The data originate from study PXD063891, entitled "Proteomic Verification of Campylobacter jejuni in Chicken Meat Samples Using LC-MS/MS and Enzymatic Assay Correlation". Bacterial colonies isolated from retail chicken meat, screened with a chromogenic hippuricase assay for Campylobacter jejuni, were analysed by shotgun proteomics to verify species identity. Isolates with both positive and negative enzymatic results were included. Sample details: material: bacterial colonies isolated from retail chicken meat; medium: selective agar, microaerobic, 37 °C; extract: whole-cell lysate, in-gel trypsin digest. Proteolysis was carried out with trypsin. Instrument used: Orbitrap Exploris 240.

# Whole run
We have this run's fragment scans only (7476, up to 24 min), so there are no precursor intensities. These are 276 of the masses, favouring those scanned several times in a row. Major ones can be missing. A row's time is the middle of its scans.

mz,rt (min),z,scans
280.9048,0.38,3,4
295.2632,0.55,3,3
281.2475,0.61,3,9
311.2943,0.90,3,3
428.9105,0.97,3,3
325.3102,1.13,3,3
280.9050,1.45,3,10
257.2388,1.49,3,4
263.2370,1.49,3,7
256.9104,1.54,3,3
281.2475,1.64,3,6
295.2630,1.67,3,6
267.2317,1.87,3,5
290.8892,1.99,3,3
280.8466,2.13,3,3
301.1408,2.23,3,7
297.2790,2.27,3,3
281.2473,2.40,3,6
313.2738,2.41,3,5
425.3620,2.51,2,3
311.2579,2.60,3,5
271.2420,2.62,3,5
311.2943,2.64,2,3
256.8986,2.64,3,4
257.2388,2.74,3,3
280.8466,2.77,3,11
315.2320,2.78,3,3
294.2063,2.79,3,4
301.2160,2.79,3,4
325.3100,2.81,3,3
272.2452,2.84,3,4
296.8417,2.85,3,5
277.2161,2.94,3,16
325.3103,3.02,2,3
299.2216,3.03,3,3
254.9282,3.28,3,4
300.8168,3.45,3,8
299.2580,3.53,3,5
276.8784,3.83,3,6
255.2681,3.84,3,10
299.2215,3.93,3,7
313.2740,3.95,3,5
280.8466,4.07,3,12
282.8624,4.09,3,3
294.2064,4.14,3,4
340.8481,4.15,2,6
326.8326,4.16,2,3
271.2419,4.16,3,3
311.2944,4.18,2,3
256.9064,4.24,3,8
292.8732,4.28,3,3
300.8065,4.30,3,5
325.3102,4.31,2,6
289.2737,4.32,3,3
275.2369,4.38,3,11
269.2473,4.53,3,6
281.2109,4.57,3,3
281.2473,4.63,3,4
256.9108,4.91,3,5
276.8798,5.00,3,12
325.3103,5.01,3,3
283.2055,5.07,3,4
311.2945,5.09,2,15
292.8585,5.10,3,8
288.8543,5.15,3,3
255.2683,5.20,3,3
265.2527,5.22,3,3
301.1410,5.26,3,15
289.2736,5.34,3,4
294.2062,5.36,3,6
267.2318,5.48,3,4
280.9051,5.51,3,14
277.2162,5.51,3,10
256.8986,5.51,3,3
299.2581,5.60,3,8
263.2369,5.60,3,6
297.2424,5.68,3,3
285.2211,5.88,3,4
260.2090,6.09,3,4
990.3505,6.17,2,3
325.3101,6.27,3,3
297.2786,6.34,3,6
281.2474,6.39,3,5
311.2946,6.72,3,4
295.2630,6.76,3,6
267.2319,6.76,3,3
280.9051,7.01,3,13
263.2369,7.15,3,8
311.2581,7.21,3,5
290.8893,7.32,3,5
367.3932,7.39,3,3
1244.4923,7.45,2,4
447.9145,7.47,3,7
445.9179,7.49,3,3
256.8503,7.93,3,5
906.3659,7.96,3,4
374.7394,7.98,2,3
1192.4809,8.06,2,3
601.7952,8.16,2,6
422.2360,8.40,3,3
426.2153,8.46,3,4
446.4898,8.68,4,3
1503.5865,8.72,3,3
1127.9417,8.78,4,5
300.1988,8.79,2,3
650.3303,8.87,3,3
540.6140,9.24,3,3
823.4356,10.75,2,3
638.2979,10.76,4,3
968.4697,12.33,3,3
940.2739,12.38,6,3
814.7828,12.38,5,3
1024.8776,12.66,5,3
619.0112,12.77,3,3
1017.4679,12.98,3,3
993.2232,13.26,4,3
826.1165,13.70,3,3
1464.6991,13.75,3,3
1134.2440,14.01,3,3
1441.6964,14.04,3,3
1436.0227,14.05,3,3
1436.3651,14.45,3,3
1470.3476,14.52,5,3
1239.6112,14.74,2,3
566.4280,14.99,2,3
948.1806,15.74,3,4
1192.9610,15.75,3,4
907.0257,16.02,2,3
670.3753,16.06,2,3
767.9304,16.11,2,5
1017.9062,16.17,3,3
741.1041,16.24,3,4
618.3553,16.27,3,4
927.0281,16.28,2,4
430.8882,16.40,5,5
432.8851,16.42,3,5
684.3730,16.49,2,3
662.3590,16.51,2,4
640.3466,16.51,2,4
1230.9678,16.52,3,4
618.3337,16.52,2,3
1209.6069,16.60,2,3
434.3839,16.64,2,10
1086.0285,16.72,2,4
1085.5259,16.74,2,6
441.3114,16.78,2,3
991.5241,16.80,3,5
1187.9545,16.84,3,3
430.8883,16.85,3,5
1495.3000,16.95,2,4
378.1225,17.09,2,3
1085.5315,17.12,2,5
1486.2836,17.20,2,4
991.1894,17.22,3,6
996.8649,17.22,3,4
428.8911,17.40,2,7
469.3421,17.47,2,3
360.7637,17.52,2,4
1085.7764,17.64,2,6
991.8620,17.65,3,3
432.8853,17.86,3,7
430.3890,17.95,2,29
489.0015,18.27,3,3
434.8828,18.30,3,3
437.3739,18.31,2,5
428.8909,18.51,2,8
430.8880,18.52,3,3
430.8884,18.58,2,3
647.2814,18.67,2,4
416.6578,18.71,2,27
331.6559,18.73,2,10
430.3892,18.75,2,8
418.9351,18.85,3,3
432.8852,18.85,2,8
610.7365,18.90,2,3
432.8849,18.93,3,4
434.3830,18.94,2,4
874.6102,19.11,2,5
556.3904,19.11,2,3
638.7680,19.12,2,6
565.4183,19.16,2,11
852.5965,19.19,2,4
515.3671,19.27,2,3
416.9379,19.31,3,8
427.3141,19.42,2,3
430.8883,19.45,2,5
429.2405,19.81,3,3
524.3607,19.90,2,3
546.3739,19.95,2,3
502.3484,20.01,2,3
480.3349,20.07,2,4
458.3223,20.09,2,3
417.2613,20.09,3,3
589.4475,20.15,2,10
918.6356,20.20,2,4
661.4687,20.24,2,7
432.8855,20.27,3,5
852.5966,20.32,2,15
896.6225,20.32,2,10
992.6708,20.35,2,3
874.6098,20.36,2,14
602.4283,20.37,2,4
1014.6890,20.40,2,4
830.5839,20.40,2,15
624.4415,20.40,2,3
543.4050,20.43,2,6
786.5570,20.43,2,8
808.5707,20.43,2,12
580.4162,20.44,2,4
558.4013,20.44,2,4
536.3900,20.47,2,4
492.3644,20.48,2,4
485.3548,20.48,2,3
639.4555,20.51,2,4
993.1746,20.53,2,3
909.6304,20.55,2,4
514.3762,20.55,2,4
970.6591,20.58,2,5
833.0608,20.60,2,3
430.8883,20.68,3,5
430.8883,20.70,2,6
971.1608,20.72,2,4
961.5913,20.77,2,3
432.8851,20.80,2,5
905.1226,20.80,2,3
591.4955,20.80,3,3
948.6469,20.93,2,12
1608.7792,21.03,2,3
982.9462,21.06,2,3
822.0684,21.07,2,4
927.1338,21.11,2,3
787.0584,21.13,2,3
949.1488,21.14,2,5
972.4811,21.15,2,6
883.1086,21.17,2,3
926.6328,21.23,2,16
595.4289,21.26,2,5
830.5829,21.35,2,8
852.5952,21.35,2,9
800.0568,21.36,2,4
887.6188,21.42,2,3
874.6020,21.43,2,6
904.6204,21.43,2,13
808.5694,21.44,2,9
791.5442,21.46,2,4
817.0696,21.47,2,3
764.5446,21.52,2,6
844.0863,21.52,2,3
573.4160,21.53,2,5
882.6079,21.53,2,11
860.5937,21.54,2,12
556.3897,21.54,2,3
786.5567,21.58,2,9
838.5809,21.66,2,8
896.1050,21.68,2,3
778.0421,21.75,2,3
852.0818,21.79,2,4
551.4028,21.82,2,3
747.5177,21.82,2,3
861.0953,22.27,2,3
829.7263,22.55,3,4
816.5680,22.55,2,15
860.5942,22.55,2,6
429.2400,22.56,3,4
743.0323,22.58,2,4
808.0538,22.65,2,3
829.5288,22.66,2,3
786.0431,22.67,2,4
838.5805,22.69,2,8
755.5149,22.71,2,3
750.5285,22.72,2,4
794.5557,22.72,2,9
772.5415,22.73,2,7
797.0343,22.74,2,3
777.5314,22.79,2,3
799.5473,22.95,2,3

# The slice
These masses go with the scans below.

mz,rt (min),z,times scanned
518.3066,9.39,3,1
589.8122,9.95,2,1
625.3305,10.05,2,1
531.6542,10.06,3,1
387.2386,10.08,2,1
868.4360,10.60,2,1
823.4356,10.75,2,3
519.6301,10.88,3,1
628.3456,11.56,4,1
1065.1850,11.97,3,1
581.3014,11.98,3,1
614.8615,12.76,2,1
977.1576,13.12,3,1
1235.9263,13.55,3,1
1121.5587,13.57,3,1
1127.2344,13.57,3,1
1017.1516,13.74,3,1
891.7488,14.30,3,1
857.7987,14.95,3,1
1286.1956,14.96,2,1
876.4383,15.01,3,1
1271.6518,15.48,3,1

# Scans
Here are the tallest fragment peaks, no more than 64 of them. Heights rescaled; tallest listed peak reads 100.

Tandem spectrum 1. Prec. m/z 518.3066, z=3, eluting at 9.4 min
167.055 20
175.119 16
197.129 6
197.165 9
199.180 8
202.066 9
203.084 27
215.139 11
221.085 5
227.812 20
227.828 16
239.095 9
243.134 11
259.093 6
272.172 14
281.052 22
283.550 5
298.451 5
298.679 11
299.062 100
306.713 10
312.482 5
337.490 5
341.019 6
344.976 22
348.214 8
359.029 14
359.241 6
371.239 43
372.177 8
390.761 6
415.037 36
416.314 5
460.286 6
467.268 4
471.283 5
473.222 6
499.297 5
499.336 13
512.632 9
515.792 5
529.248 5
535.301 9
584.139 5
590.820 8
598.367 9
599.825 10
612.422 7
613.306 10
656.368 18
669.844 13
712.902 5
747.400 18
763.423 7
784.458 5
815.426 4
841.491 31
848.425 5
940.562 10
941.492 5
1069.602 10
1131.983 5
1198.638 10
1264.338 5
Marked peaks: y_1 175.119, y_3 371.239, y_4 499.336, y_5 612.422, y_5^2 306.713, y_7 784.458, y_8 841.491, y_9 940.562, y_10 1069.602, y_10^2 535.301, y_11 1198.638, y_11^2 599.825, y_12^2 656.368, y_13^2 712.902, b_9 941.492, y_11-H2O^2 590.820, precursor-NH3^3 512.632, internal LEE 372.177
Candidates, best first:
1. KLLEEVGGDIKPVR (very strong)
Probably co-isolated: KRVDVPLDATTLAR (3+), giving y_3 359.241, y_4 460.286, b_4 499.297, b_5 598.367, y_7 747.400

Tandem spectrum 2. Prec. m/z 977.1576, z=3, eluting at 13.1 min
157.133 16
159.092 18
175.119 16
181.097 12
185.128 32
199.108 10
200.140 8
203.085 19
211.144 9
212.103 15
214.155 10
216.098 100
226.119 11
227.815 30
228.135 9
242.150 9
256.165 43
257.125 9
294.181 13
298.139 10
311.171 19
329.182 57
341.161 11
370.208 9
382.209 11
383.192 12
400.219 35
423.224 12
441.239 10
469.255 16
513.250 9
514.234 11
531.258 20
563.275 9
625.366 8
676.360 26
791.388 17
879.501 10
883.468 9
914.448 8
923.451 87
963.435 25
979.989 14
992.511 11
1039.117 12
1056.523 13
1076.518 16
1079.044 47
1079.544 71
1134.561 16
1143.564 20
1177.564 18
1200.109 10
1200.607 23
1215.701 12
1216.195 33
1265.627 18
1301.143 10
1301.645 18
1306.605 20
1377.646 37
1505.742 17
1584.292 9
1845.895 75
Marked peaks: y_1 175.119, y_4 563.275, y_5 676.360, y_6 791.388, y_8 963.435, y_9 1076.518, y_10 1177.564, y_11 1306.605, y_12 1377.646, y_13 1505.742, y_16 1845.895, y_16^2 923.451, y_17^2 979.989, y_19^2 1079.044, y_20^2 1143.564, y_21^2 1200.109, y_22^2 1265.627, y_23^2 1301.143, b_2 216.098, b_3 329.182, b_4 400.219, b_5 531.258, y_16-H2O^2 914.448, y_20-H2O^2 1134.561, b_3-H2O 311.171, b_4-H2O 382.209, b_4-NH3 383.192, b_5-H2O 513.250, b_5-NH3 514.234, internal LA-CO 157.133, internal PT-H2O 181.097, internal LA 185.128, internal PT 199.108, internal KA 200.140, internal AM 203.085, internal IP 211.144, internal NL 228.135, internal PGW 341.161, internal PGWK 469.255, imm. W 159.092, y_19^2+i 1079.544, y_21^2+i 1200.607, y_23^2+i 1301.645
Candidates, best first:
1. TNLAMIEPTIPGWKAETLGDDIAWMR (very strong)

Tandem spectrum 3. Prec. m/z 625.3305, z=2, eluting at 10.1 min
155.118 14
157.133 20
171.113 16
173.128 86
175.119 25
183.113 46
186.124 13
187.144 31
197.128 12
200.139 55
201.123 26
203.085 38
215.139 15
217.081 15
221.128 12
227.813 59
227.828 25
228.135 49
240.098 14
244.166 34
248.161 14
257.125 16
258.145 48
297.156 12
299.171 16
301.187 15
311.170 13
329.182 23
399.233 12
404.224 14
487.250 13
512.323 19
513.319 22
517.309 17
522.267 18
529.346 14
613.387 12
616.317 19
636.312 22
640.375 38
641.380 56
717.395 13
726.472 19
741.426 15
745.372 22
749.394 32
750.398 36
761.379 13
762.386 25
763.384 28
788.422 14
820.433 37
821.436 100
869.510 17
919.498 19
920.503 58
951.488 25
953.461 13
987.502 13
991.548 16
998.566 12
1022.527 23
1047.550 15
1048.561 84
Marked peaks: y_1 175.119, y_7 717.395, y_8 788.422, y_9 951.488, y_10 1022.527, b_2 228.135, b_3 299.171, a_2 200.139
Candidates, best first:
1. NIAYAVASADVR (strong)

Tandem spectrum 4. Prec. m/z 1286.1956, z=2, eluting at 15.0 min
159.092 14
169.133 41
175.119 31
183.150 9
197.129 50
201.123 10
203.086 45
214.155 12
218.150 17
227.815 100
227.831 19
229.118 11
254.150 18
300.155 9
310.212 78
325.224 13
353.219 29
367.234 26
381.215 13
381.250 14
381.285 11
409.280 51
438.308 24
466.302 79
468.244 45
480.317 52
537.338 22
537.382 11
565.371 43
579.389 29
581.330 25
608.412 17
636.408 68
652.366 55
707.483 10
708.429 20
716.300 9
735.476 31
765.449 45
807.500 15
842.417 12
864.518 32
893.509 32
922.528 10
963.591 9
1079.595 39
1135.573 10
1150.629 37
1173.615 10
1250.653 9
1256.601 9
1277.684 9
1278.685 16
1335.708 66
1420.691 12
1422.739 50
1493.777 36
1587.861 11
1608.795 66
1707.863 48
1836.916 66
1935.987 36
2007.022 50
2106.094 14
Marked peaks: y_2 218.150, y_3 381.215, y_4 468.244, y_5 581.330, y_6 652.366, y_7 765.449, y_8 893.509, y_9 1079.595, y_10 1150.629, y_11 1278.685, y_12 1335.708, y_13 1422.739, y_14 1493.777, y_15 1608.795, y_16 1707.863, y_17 1836.916, y_18 1935.987, y_19 2007.022, y_20 2106.094, b_3 254.150, b_4 353.219, b_5 466.302, b_6 565.371, b_7 636.408, b_8 735.476, b_9 864.518, b_10 963.591, y_2-NH3 201.123, a_4 325.224, a_5 438.308, a_7 608.412, a_8 707.483, precursor-NH3^2 1277.684, internal VP-CO 169.133, internal VP 197.129, internal VE 229.118, internal AVE 300.155, internal PVL 310.212, internal VPVL 409.280, internal PVLVA 480.317, internal PVLVAV 579.389, imm. W 159.092
Candidates, best first:
1. GVPVLVAVEVDASGQAWQLALSYAK (very strong)

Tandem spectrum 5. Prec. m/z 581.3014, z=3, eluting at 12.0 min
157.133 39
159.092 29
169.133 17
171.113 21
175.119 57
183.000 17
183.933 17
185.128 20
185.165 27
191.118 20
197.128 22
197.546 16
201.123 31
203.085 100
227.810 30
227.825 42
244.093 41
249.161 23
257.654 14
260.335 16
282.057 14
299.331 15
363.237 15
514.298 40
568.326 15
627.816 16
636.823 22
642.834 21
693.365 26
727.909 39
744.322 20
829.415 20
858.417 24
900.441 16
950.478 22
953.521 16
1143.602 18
Marked peaks: y_1 175.119, y_4 568.326, y_9 1143.602, y_10^2 636.823, y_11^2 693.365, b_3 244.093, y_10-H2O^2 627.816
Candidates, best first:
1. AGDLLEFGNEKFFVR (strong)

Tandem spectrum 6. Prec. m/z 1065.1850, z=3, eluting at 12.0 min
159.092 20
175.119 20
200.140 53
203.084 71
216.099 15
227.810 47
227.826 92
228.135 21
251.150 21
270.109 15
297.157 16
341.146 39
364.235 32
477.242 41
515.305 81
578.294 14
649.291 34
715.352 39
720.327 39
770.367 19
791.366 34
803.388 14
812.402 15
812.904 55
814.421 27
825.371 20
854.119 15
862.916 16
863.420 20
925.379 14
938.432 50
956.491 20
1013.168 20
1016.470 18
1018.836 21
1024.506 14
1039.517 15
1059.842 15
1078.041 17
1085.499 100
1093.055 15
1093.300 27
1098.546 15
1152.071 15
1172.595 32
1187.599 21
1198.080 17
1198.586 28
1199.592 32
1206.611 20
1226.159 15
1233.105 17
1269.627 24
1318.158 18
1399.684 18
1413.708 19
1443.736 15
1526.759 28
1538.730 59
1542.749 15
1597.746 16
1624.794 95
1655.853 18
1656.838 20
Marked peaks: y_1 175.119, y_5 477.242, y_7 649.291, y_8 720.327, y_9 791.366, y_10 938.432, y_11 1085.499, y_12 1198.586, y_13 1269.627, y_16 1538.730, b_2 228.135, b_3-H2O 297.157, a_2 200.140, internal AGS 216.099, internal PGD 270.109, internal PGDA 341.146, y_12+i 1199.592
Candidates, best first:
1. NISETEKAGLVEAAGANPGDAIFFAAGDAGSSR (strong)

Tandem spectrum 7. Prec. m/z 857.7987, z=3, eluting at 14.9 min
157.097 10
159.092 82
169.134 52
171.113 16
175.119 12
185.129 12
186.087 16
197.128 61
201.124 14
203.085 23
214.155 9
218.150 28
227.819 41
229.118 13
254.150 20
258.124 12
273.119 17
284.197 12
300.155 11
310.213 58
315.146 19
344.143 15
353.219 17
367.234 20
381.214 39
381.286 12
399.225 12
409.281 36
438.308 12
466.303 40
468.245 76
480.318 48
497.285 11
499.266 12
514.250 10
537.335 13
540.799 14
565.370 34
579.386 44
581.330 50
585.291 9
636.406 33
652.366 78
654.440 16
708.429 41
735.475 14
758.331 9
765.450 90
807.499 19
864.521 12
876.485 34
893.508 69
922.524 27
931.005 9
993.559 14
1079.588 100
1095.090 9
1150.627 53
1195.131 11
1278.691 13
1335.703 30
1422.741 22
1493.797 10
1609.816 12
The same neutral mass as scan 4, at another charge and at about the same time. Shared peaks include scan 4's y_6, y_7, y_8, y_9, y_10, y_11, y_12 and y_13.
Marked peaks: y_2 218.150, y_3 381.214, y_4 468.245, y_5 581.330, y_6 652.366, y_7 765.450, y_8 893.508, y_9 1079.588, y_10 1150.627, y_11 1278.691, y_12 1335.703, y_13 1422.741, b_2 157.097, b_3 254.150, b_4 353.219, b_5 466.303, b_6 565.370, b_7 636.406, b_8 735.475, b_9 864.521, y_2-NH3 201.124, y_8-NH3 876.485, a_5 438.308, internal VP-CO 169.134, internal VA 171.113, internal LA 185.129, internal GQ 186.087, internal VP 197.128, internal VE 229.118, internal AW 258.124, internal SGQ 273.119, internal LVA 284.197, internal AVE 300.155, internal PVL 310.213, internal WQ 315.146, internal EVD 344.143, internal VAVE 399.225, internal VPVL 409.281, internal PVLVA 480.318, internal AWQL 499.266, internal PVLVAV 579.386, imm. W 159.092
Candidates, best first:
1. GVPVLVAVEVDASGQAWQLALSYAK (very strong)

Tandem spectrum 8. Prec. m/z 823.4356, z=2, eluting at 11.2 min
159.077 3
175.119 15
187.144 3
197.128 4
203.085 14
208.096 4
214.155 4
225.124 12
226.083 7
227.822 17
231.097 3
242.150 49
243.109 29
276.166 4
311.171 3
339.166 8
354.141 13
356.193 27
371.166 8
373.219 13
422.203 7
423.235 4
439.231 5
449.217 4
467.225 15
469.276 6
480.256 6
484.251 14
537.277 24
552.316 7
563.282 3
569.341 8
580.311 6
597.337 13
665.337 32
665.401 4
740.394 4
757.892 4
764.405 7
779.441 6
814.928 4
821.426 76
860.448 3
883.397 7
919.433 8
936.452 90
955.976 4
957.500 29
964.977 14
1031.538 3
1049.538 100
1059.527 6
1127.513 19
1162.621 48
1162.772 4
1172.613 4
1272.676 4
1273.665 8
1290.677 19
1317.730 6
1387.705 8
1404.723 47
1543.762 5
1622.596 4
Marked peaks: y_1 175.119, y_2 276.166, y_3 423.235, y_4 480.256, y_5 537.277, y_6 665.337, y_7 764.405, y_8 821.426, y_9 936.452, y_10 1049.538, y_11 1162.621, y_12 1290.677, y_13 1404.723, b_2 242.150, b_3 356.193, b_4 484.251, b_5 597.337, y_9-NH3 919.433, y_12-H2O 1272.676, y_13-NH3 1387.705, y_14-H2O^2 757.892, b_2-NH3 225.124, b_3-NH3 339.166, b_4-NH3 467.225, b_5-NH3 580.311, a_2 214.155, a_5 569.341, precursor-NH3^2 814.928, internal QN 243.109, internal QNQ 371.166, internal NQLL 469.276
Candidates, best first:
1. LQNQLLDGVQGGFTR (very strong)

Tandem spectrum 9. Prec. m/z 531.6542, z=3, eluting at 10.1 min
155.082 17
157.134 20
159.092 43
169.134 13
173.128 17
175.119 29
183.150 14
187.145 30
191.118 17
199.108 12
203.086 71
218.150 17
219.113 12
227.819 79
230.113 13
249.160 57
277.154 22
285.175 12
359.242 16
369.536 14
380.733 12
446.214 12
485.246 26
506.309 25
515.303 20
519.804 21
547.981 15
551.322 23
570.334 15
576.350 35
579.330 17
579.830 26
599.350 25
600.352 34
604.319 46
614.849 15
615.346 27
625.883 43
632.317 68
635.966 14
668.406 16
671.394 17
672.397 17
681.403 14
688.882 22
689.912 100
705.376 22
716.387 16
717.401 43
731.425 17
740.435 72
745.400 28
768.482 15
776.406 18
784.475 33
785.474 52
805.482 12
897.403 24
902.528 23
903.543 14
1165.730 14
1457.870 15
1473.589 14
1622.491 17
Marked peaks: y_1 175.119, y_5^2 285.175, y_9^2 519.804, y_10^2 576.350, y_11^2 625.883, y_12^2 689.912, y_13^2 740.435, y_12-NH3^2 681.403, y_13-H2O^2 731.425, a_2 187.145
Candidates, best first:
1. ITQVIAERLPVTPR (very strong)

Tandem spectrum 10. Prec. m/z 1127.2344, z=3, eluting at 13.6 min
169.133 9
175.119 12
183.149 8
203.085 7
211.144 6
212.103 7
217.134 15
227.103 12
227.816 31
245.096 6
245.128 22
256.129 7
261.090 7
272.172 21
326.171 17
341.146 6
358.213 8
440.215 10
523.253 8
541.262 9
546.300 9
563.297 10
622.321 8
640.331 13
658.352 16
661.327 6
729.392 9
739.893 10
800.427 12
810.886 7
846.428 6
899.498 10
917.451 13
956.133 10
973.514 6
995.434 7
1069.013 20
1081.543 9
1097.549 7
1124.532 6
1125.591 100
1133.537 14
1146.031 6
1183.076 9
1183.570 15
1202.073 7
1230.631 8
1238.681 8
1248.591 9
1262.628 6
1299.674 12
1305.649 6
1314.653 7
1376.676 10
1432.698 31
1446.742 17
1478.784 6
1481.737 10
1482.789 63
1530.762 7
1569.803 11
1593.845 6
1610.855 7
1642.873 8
Marked peaks: y_1 175.119, y_2 272.172, y_7 729.392, y_8 800.427, y_9 899.498, y_11 1125.591, y_11^2 563.297, y_12 1238.681, y_14 1482.789, y_15 1610.855, b_11 1097.549, y_15-NH3 1593.845, b_4-H2O 341.146, b_5-H2O 440.215, b_6-H2O 541.262, b_7-H2O 640.331, internal IDP 326.171, internal PFL 358.213
Candidates, best first:
1. GEATVTVIDPNPYM(+15.99)TYQPFLPEVAAGSIEPR as its M+1 isotope (strong)

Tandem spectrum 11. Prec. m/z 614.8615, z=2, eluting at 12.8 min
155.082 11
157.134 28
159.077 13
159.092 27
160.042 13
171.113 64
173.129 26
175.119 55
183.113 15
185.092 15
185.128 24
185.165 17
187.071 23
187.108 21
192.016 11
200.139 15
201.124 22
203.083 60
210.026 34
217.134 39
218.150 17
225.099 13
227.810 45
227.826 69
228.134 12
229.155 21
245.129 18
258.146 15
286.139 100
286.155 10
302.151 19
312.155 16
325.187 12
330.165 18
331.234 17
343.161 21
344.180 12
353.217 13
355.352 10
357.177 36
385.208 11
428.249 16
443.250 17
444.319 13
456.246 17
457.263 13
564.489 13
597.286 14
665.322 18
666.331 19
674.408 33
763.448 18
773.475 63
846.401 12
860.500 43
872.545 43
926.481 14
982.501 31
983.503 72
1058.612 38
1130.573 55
Marked peaks: y_2 218.150, y_3 331.234, y_4 444.319, y_6 674.408, y_7 773.475, y_8 872.545, y_10 1058.612, b_2 171.113, b_3 286.139, b_4 357.177, b_5 456.246, y_2-H2O 200.139, y_2-NH3 201.124, a_3 258.146, a_5 428.249, internal VTE-H2O 312.155, internal VTE 330.165, internal TEL 344.180, internal DAVV 385.208, internal VTEL 443.250, internal TELI 457.263
Candidates, best first:
1. GIDAVVTELIAK (very strong)

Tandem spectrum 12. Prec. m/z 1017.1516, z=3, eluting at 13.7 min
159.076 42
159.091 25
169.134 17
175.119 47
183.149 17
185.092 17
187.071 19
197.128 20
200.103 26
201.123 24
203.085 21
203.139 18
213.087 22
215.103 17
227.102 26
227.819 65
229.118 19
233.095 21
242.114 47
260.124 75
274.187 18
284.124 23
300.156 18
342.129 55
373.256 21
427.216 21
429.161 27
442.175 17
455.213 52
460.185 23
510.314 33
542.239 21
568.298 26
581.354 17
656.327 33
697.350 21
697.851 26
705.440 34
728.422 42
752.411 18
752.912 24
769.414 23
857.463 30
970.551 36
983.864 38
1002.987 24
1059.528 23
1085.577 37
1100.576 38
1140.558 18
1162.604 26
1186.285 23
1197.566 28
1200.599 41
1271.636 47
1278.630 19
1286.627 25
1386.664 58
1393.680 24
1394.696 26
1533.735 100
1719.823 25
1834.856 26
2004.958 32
Marked peaks: y_1 175.119, y_2 274.187, y_3 373.256, y_4 510.314, y_5 581.354, y_6 728.422, y_7 857.463, y_8 970.551, y_9 1085.577, y_10 1200.599, y_11 1271.636, y_12 1386.664, y_13 1533.735, y_15 1719.823, y_16 1834.856, y_18 2004.958, y_18^2 1002.987, y_19^2 1059.528, y_23^2 1286.627, b_2 159.076, b_3 260.124, b_3-H2O 242.114, b_5-H2O 460.185, internal SP 185.092, internal DA 187.071, internal LD-CO 201.123, internal PD 213.087, internal LD 229.118, internal TM 233.095, internal PDE 342.129, internal SPDE 429.161, internal PDEI 455.213, internal PDEIL 568.298
Candidates, best first:
1. SATMSPDEILGLDSVFDADDLEFAHVVR (very strong)

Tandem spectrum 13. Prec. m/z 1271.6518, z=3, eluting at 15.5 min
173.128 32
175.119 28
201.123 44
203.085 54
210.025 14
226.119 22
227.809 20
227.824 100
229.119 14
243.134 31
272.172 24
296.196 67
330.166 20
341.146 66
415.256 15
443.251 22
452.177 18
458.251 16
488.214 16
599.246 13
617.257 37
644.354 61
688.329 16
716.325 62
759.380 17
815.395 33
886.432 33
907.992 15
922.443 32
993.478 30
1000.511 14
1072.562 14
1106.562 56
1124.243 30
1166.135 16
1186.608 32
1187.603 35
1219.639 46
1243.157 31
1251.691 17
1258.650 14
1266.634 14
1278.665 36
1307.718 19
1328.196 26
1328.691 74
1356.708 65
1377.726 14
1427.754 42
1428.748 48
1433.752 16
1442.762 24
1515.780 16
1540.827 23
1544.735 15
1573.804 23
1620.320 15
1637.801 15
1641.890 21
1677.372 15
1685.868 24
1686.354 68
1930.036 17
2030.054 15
Marked peaks: y_1 175.119, y_2 272.172, y_3 458.251, y_5 644.354, y_6 759.380, y_7 922.443, y_8 993.478, y_9 1106.562, y_10 1219.639, y_11 1356.708, y_12 1427.754, y_13 1540.827, y_14 1641.890, y_18 2030.054, y_21^2 1186.608, y_22^2 1243.157, y_23^2 1278.665, y_24^2 1328.196, y_25^2 1377.726, y_27^2 1515.780, y_31^2 1685.868, b_2 201.123, b_4 443.251, b_13 1328.691, y_26-NH3^2 1433.752, b_3-H2O 296.196, b_31-NH3^2 1620.320, a_2 173.128, a_4 415.256, internal PGA 226.119, internal EV 229.119, internal LE 243.134, internal SLE 330.166, internal PGAD 341.146, internal DSVW 488.214, internal PGADFE 617.257, y_12+i 1428.748
Candidates, best first:
1. LSLEPGADFEVVAINDLTDTATLAHLLAYDSVWPR (very strong)

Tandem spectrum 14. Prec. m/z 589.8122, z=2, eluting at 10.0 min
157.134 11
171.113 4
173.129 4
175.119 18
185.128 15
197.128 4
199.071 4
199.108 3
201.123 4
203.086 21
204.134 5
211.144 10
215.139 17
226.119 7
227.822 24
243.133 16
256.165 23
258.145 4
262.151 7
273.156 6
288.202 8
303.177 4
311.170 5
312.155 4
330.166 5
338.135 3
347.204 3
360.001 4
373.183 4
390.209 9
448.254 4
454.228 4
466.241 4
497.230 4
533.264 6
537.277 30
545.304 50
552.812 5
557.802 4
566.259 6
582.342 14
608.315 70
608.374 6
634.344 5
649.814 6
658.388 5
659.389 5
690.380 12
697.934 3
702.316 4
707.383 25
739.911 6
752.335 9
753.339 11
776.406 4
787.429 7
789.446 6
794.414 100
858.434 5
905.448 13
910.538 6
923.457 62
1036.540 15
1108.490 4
Marked peaks: y_1 175.119, y_2 262.151, y_3 390.209, y_4 537.277, y_5 608.315, y_6 707.383, y_7 794.414, y_8 923.457, y_9 1036.540, b_3 256.165, y_3-NH3 373.183, y_7-H2O 776.406, y_8-H2O 905.448, b_5-H2O 454.228, internal AL-CO 157.134, internal VA 171.113, internal AL 185.128, internal LE-CO 215.139, internal LE 243.133, internal SVA 258.145, internal LES-H2O 312.155, internal LES 330.166
Candidates, best first:
1. AALESVAFQSR (very strong)

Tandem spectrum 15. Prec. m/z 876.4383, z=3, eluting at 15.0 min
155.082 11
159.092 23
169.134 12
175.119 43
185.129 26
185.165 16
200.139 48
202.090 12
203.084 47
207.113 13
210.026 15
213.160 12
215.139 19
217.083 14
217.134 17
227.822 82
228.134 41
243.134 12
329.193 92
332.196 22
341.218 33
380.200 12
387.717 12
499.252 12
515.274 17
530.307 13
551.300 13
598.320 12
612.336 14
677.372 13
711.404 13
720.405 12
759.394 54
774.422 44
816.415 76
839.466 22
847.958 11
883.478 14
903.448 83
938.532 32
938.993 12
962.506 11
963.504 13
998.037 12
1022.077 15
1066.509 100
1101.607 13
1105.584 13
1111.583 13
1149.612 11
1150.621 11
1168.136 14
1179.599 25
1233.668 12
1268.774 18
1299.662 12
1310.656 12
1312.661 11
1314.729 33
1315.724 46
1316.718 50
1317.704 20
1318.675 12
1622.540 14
Marked peaks: y_1 175.119, y_3 329.193, y_4 515.274, y_6 759.394, y_6^2 380.200, y_7 816.415, y_8 903.448, y_9 1066.509, y_10 1179.599, b_2 185.129, b_6 499.252, b_7 612.336, b_8 711.404, b_9 839.466, b_10 938.532, b_13-H2O 1299.662, internal GP 155.082, internal LV-CO 185.165, internal VQ-CO 200.139, internal LV 213.160, internal SE 217.083, internal VQ 228.134, internal LVQ 341.218, imm. W 159.092
Candidates, best first:
1. LAAGADLVQVYSEMIYSGPFWPGR (very strong)

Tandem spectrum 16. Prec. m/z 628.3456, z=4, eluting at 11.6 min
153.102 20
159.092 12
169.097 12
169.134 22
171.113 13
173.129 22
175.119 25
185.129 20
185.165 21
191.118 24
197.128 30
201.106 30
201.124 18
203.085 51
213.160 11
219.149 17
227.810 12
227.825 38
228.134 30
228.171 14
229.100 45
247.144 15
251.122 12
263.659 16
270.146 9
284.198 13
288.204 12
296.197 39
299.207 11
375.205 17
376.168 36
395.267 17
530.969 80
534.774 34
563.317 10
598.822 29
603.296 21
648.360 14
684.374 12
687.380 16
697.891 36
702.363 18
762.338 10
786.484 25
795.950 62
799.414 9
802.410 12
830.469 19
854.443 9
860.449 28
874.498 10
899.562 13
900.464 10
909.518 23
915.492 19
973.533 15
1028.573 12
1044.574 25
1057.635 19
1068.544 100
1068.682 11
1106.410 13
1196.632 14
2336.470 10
Marked peaks: y_1 175.119, y_4^2 263.659, y_6 684.374, y_7 799.414, y_8 900.464, y_10 1068.544, y_10^2 534.774, y_11 1196.632, y_11^2 598.822, y_12^2 648.360, y_13^2 697.891, y_15^2 795.950, y_15^3 530.969, y_18^2 909.518, b_2-H2O 201.106, a_2 191.118, internal VAG 228.134, internal PAT 270.146, internal VPV 296.197, internal FVAG 375.205, internal PMF 376.168, internal VPVV 395.267, internal PMFVAG 603.296
Candidates, best first:
1. FAPMFVAGVPVVVKPATDSAHLTR (strong)

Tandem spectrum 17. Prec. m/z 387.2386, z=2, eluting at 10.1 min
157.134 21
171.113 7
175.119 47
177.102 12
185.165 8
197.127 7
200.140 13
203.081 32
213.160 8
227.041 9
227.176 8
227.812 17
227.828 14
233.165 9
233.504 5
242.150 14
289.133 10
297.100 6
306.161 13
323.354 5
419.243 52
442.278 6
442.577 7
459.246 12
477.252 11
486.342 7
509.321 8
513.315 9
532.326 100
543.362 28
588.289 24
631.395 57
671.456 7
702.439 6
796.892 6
Marked peaks: y_1 175.119, y_2 306.161, y_3 419.243, y_4 532.326, y_5 631.395, y_6 702.439, b_3 242.150, y_2-NH3 289.133, internal AV 171.113, internal VL-CO 185.165, internal VL 213.160, internal LL 227.176
Candidates, best first:
1. AAVLLMR (very strong)

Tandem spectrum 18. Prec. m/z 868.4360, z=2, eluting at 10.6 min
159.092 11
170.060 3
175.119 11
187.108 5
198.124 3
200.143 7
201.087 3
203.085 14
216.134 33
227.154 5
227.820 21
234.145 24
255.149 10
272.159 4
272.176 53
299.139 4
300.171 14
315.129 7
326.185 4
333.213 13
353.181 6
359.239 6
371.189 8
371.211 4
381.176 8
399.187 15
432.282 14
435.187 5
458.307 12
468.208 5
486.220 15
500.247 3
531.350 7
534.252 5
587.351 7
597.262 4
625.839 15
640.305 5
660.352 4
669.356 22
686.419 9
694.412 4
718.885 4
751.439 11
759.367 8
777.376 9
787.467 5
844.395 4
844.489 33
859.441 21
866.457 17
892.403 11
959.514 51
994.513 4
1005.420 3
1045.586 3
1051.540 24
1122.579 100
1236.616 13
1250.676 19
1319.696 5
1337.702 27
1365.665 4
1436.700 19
Marked peaks: y_2 234.145, y_3 333.213, y_4 432.282, y_5 531.350, y_6 694.412, y_7 751.439, y_8 866.457, y_9 994.513, y_10 1051.540, y_11 1122.579, y_12 1236.616, y_13 1365.665, y_14 1436.700, b_2 300.171, b_3 371.211, b_4 500.247, y_2-H2O 216.134, b_5-NH3 597.262, a_2 272.176, internal VS 187.108, internal AE 201.087, internal AEN 315.129, internal DGYV 435.187, imm. W 159.092
Candidates, best first:
1. WIAENAGQDGYVVVSK (very strong)

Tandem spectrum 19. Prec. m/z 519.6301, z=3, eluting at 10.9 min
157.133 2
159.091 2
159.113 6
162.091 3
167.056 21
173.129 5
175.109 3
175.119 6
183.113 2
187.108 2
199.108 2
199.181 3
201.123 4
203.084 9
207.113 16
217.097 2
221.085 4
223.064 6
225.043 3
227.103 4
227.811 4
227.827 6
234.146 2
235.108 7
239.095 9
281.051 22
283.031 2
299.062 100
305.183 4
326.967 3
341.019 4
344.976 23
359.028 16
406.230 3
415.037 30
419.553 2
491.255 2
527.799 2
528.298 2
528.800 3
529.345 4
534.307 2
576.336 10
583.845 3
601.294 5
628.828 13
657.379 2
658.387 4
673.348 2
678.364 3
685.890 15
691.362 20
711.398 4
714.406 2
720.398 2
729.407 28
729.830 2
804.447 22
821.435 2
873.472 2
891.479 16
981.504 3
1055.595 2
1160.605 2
Marked peaks: y_1 175.119, y_5 529.345, y_6 658.387, y_12^2 685.890, y_13^2 729.407, b_2 187.108, y_13-H2O^2 720.398, a_2 159.113
Candidates, best first:
1. VSSNIRELEGALIR (strong)

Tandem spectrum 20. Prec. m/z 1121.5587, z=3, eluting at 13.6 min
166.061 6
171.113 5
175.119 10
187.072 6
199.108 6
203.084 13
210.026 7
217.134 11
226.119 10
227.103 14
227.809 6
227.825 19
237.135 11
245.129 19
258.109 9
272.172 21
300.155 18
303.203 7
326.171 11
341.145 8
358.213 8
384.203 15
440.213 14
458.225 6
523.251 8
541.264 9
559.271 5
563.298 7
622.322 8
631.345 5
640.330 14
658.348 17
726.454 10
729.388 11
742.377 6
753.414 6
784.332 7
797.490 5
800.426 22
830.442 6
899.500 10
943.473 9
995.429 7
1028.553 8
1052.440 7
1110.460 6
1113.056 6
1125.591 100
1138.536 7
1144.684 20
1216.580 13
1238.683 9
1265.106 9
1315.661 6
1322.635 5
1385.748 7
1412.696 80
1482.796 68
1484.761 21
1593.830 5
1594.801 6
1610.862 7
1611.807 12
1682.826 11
Marked peaks: y_1 175.119, y_2 272.172, y_7 729.388, y_8 800.426, y_9 899.500, y_11 1125.591, y_11^2 563.298, y_12 1238.683, y_13 1385.748, y_14 1482.796, y_15 1610.862, b_2 187.072, b_3 258.109, b_5 458.225, b_6 559.271, b_7 658.348, y_15-NH3 1593.830, b_4-H2O 341.145, b_5-H2O 440.213, b_6-H2O 541.264, b_7-H2O 640.330, b_8-H2O 753.414, internal VA 171.113, internal PE-CO 199.108, internal PF-CO 217.134, internal QP 226.119, internal PE 227.103, internal PF 245.129, internal EVA 300.155, internal IDP 326.171, internal PFL 358.213, internal PYMTYQ 784.332
Candidates, best first:
1. GEATVTVIDPNPYMTYQPFLPEVAAGSIEPR (very strong)

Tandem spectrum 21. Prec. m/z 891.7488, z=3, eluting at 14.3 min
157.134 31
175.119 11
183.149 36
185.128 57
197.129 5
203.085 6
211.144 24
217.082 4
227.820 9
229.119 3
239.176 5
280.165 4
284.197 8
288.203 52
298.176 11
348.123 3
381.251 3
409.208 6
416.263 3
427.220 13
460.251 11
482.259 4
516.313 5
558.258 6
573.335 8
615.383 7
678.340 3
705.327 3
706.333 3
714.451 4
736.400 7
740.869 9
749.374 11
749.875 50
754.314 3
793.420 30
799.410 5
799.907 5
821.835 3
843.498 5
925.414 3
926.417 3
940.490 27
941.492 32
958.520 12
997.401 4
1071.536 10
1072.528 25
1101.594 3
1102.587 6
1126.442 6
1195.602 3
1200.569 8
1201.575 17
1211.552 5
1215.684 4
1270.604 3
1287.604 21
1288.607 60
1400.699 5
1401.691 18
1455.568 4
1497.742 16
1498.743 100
Marked peaks: y_1 175.119, y_2 288.203, y_4 516.313, y_5 615.383, y_6 714.451, y_7 843.498, y_8 958.520, b_6 754.314, b_8 997.401, b_9 1126.442, b_12 1455.568, y_8-NH3 941.492
Candidates, best first:
1. FRDGYDQDEVDDFLDEVVVELR (very strong)

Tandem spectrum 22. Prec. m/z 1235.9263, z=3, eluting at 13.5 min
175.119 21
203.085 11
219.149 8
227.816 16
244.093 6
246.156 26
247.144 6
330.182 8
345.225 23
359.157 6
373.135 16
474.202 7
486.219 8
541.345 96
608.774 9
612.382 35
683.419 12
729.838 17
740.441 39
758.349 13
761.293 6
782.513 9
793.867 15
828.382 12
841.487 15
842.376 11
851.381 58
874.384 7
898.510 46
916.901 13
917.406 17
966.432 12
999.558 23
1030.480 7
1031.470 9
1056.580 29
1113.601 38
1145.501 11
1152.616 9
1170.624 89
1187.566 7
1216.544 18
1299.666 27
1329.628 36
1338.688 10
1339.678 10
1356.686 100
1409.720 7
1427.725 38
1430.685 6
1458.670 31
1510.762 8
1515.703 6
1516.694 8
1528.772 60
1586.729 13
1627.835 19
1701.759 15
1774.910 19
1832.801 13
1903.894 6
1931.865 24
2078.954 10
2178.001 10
Marked peaks: y_1 175.119, y_2 246.156, y_3 345.225, y_5 541.345, y_6 612.382, y_7 683.419, y_8 740.441, y_9 841.487, y_10 898.510, y_11 999.558, y_12 1056.580, y_13 1113.601, y_14 1170.624, y_15 1299.666, y_16 1356.686, y_17 1427.725, y_18 1528.772, y_19 1627.835, y_20 1774.910, b_4 359.157, b_8 761.293, b_9 874.384, b_10 1030.480, b_11 1145.501, b_12 1216.544, b_12^2 608.774, b_13 1329.628, b_14 1458.670, b_14^2 729.838, b_15 1515.703, b_15^2 758.349, b_16 1586.729, b_16^2 793.867, b_17 1701.759, b_17^2 851.381, b_18 1832.801, b_18^2 916.901, b_19 1931.865, b_19^2 966.432, b_21 2178.001, y_14-H2O 1152.616, y_16-H2O 1338.688, y_17-H2O 1409.720, y_18-H2O 1510.762, b_17-H2O^2 842.376, a_14 1430.685, internal VF-CO 219.149, internal GAD 244.093, internal VF 247.144, internal EGAD 373.135, b_18^2+i 917.406, b_15+i 1516.694
Candidates, best first:
1. AAESSEDAIRDALEGADMVFVTAGEGGGTGTGAAPVVAR (very strong)

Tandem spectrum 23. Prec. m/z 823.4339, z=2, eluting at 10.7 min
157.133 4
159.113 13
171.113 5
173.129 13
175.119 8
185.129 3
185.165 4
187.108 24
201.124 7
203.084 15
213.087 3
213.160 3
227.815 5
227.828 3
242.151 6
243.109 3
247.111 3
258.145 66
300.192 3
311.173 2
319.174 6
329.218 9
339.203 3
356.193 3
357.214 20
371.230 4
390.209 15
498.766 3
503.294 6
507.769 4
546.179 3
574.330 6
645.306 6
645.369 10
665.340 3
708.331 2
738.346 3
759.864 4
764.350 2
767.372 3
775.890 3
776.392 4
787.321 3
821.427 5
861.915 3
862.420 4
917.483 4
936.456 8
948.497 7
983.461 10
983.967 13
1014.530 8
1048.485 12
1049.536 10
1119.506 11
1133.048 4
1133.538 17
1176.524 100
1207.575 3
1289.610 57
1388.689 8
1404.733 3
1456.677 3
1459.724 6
Same precursor as scan 8 and at about the same time. The peaks in common include scan 8's b_2, b_3, y_1, y_6, y_8, y_9, y_10 and y_13.
Marked peaks: y_1 175.119, y_6 665.340, y_8 821.427, y_9 936.456, y_10 1049.536, y_13 1404.733, b_2 242.151, b_3 356.193
Candidates, best first:
1. LQNQLLDGVQGGFTR (strong)

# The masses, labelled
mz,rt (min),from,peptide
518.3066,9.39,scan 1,KLLEEVGGDIKPVR
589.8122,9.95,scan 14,AALESVAFQSR
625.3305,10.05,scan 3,NIAYAVASADVR
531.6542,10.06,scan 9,ITQVIAERLPVTPR
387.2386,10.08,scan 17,AAVLLMR
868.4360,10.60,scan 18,WIAENAGQDGYVVVSK
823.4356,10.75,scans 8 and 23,LQNQLLDGVQGGFTR
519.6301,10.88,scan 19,VSSNIRELEGALIR
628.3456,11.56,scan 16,FAPMFVAGVPVVVKPATDSAHLTR
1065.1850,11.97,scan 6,NISETEKAGLVEAAGANPGDAIFFAAGDAGSSR
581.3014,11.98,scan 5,AGDLLEFGNEKFFVR
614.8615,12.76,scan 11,GIDAVVTELIAK
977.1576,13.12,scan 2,TNLAMIEPTIPGWKAETLGDDIAWMR
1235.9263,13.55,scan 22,AAESSEDAIRDALEGADMVFVTAGEGGGTGTGAAPVVAR
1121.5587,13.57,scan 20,GEATVTVIDPNPYMTYQPFLPEVAAGSIEPR
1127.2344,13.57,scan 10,GEATVTVIDPNPYM(+15.99)TYQPFLPEVAAGSIEPR as its M+1 isotope
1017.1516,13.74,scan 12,SATMSPDEILGLDSVFDADDLEFAHVVR
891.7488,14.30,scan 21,FRDGYDQDEVDDFLDEVVVELR
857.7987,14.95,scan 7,GVPVLVAVEVDASGQAWQLALSYAK
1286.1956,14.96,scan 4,GVPVLVAVEVDASGQAWQLALSYAK
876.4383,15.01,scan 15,LAAGADLVQVYSEMIYSGPFWPGR
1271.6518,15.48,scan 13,LSLEPGADFEVVAINDLTDTATLAHLLAYDSVWPR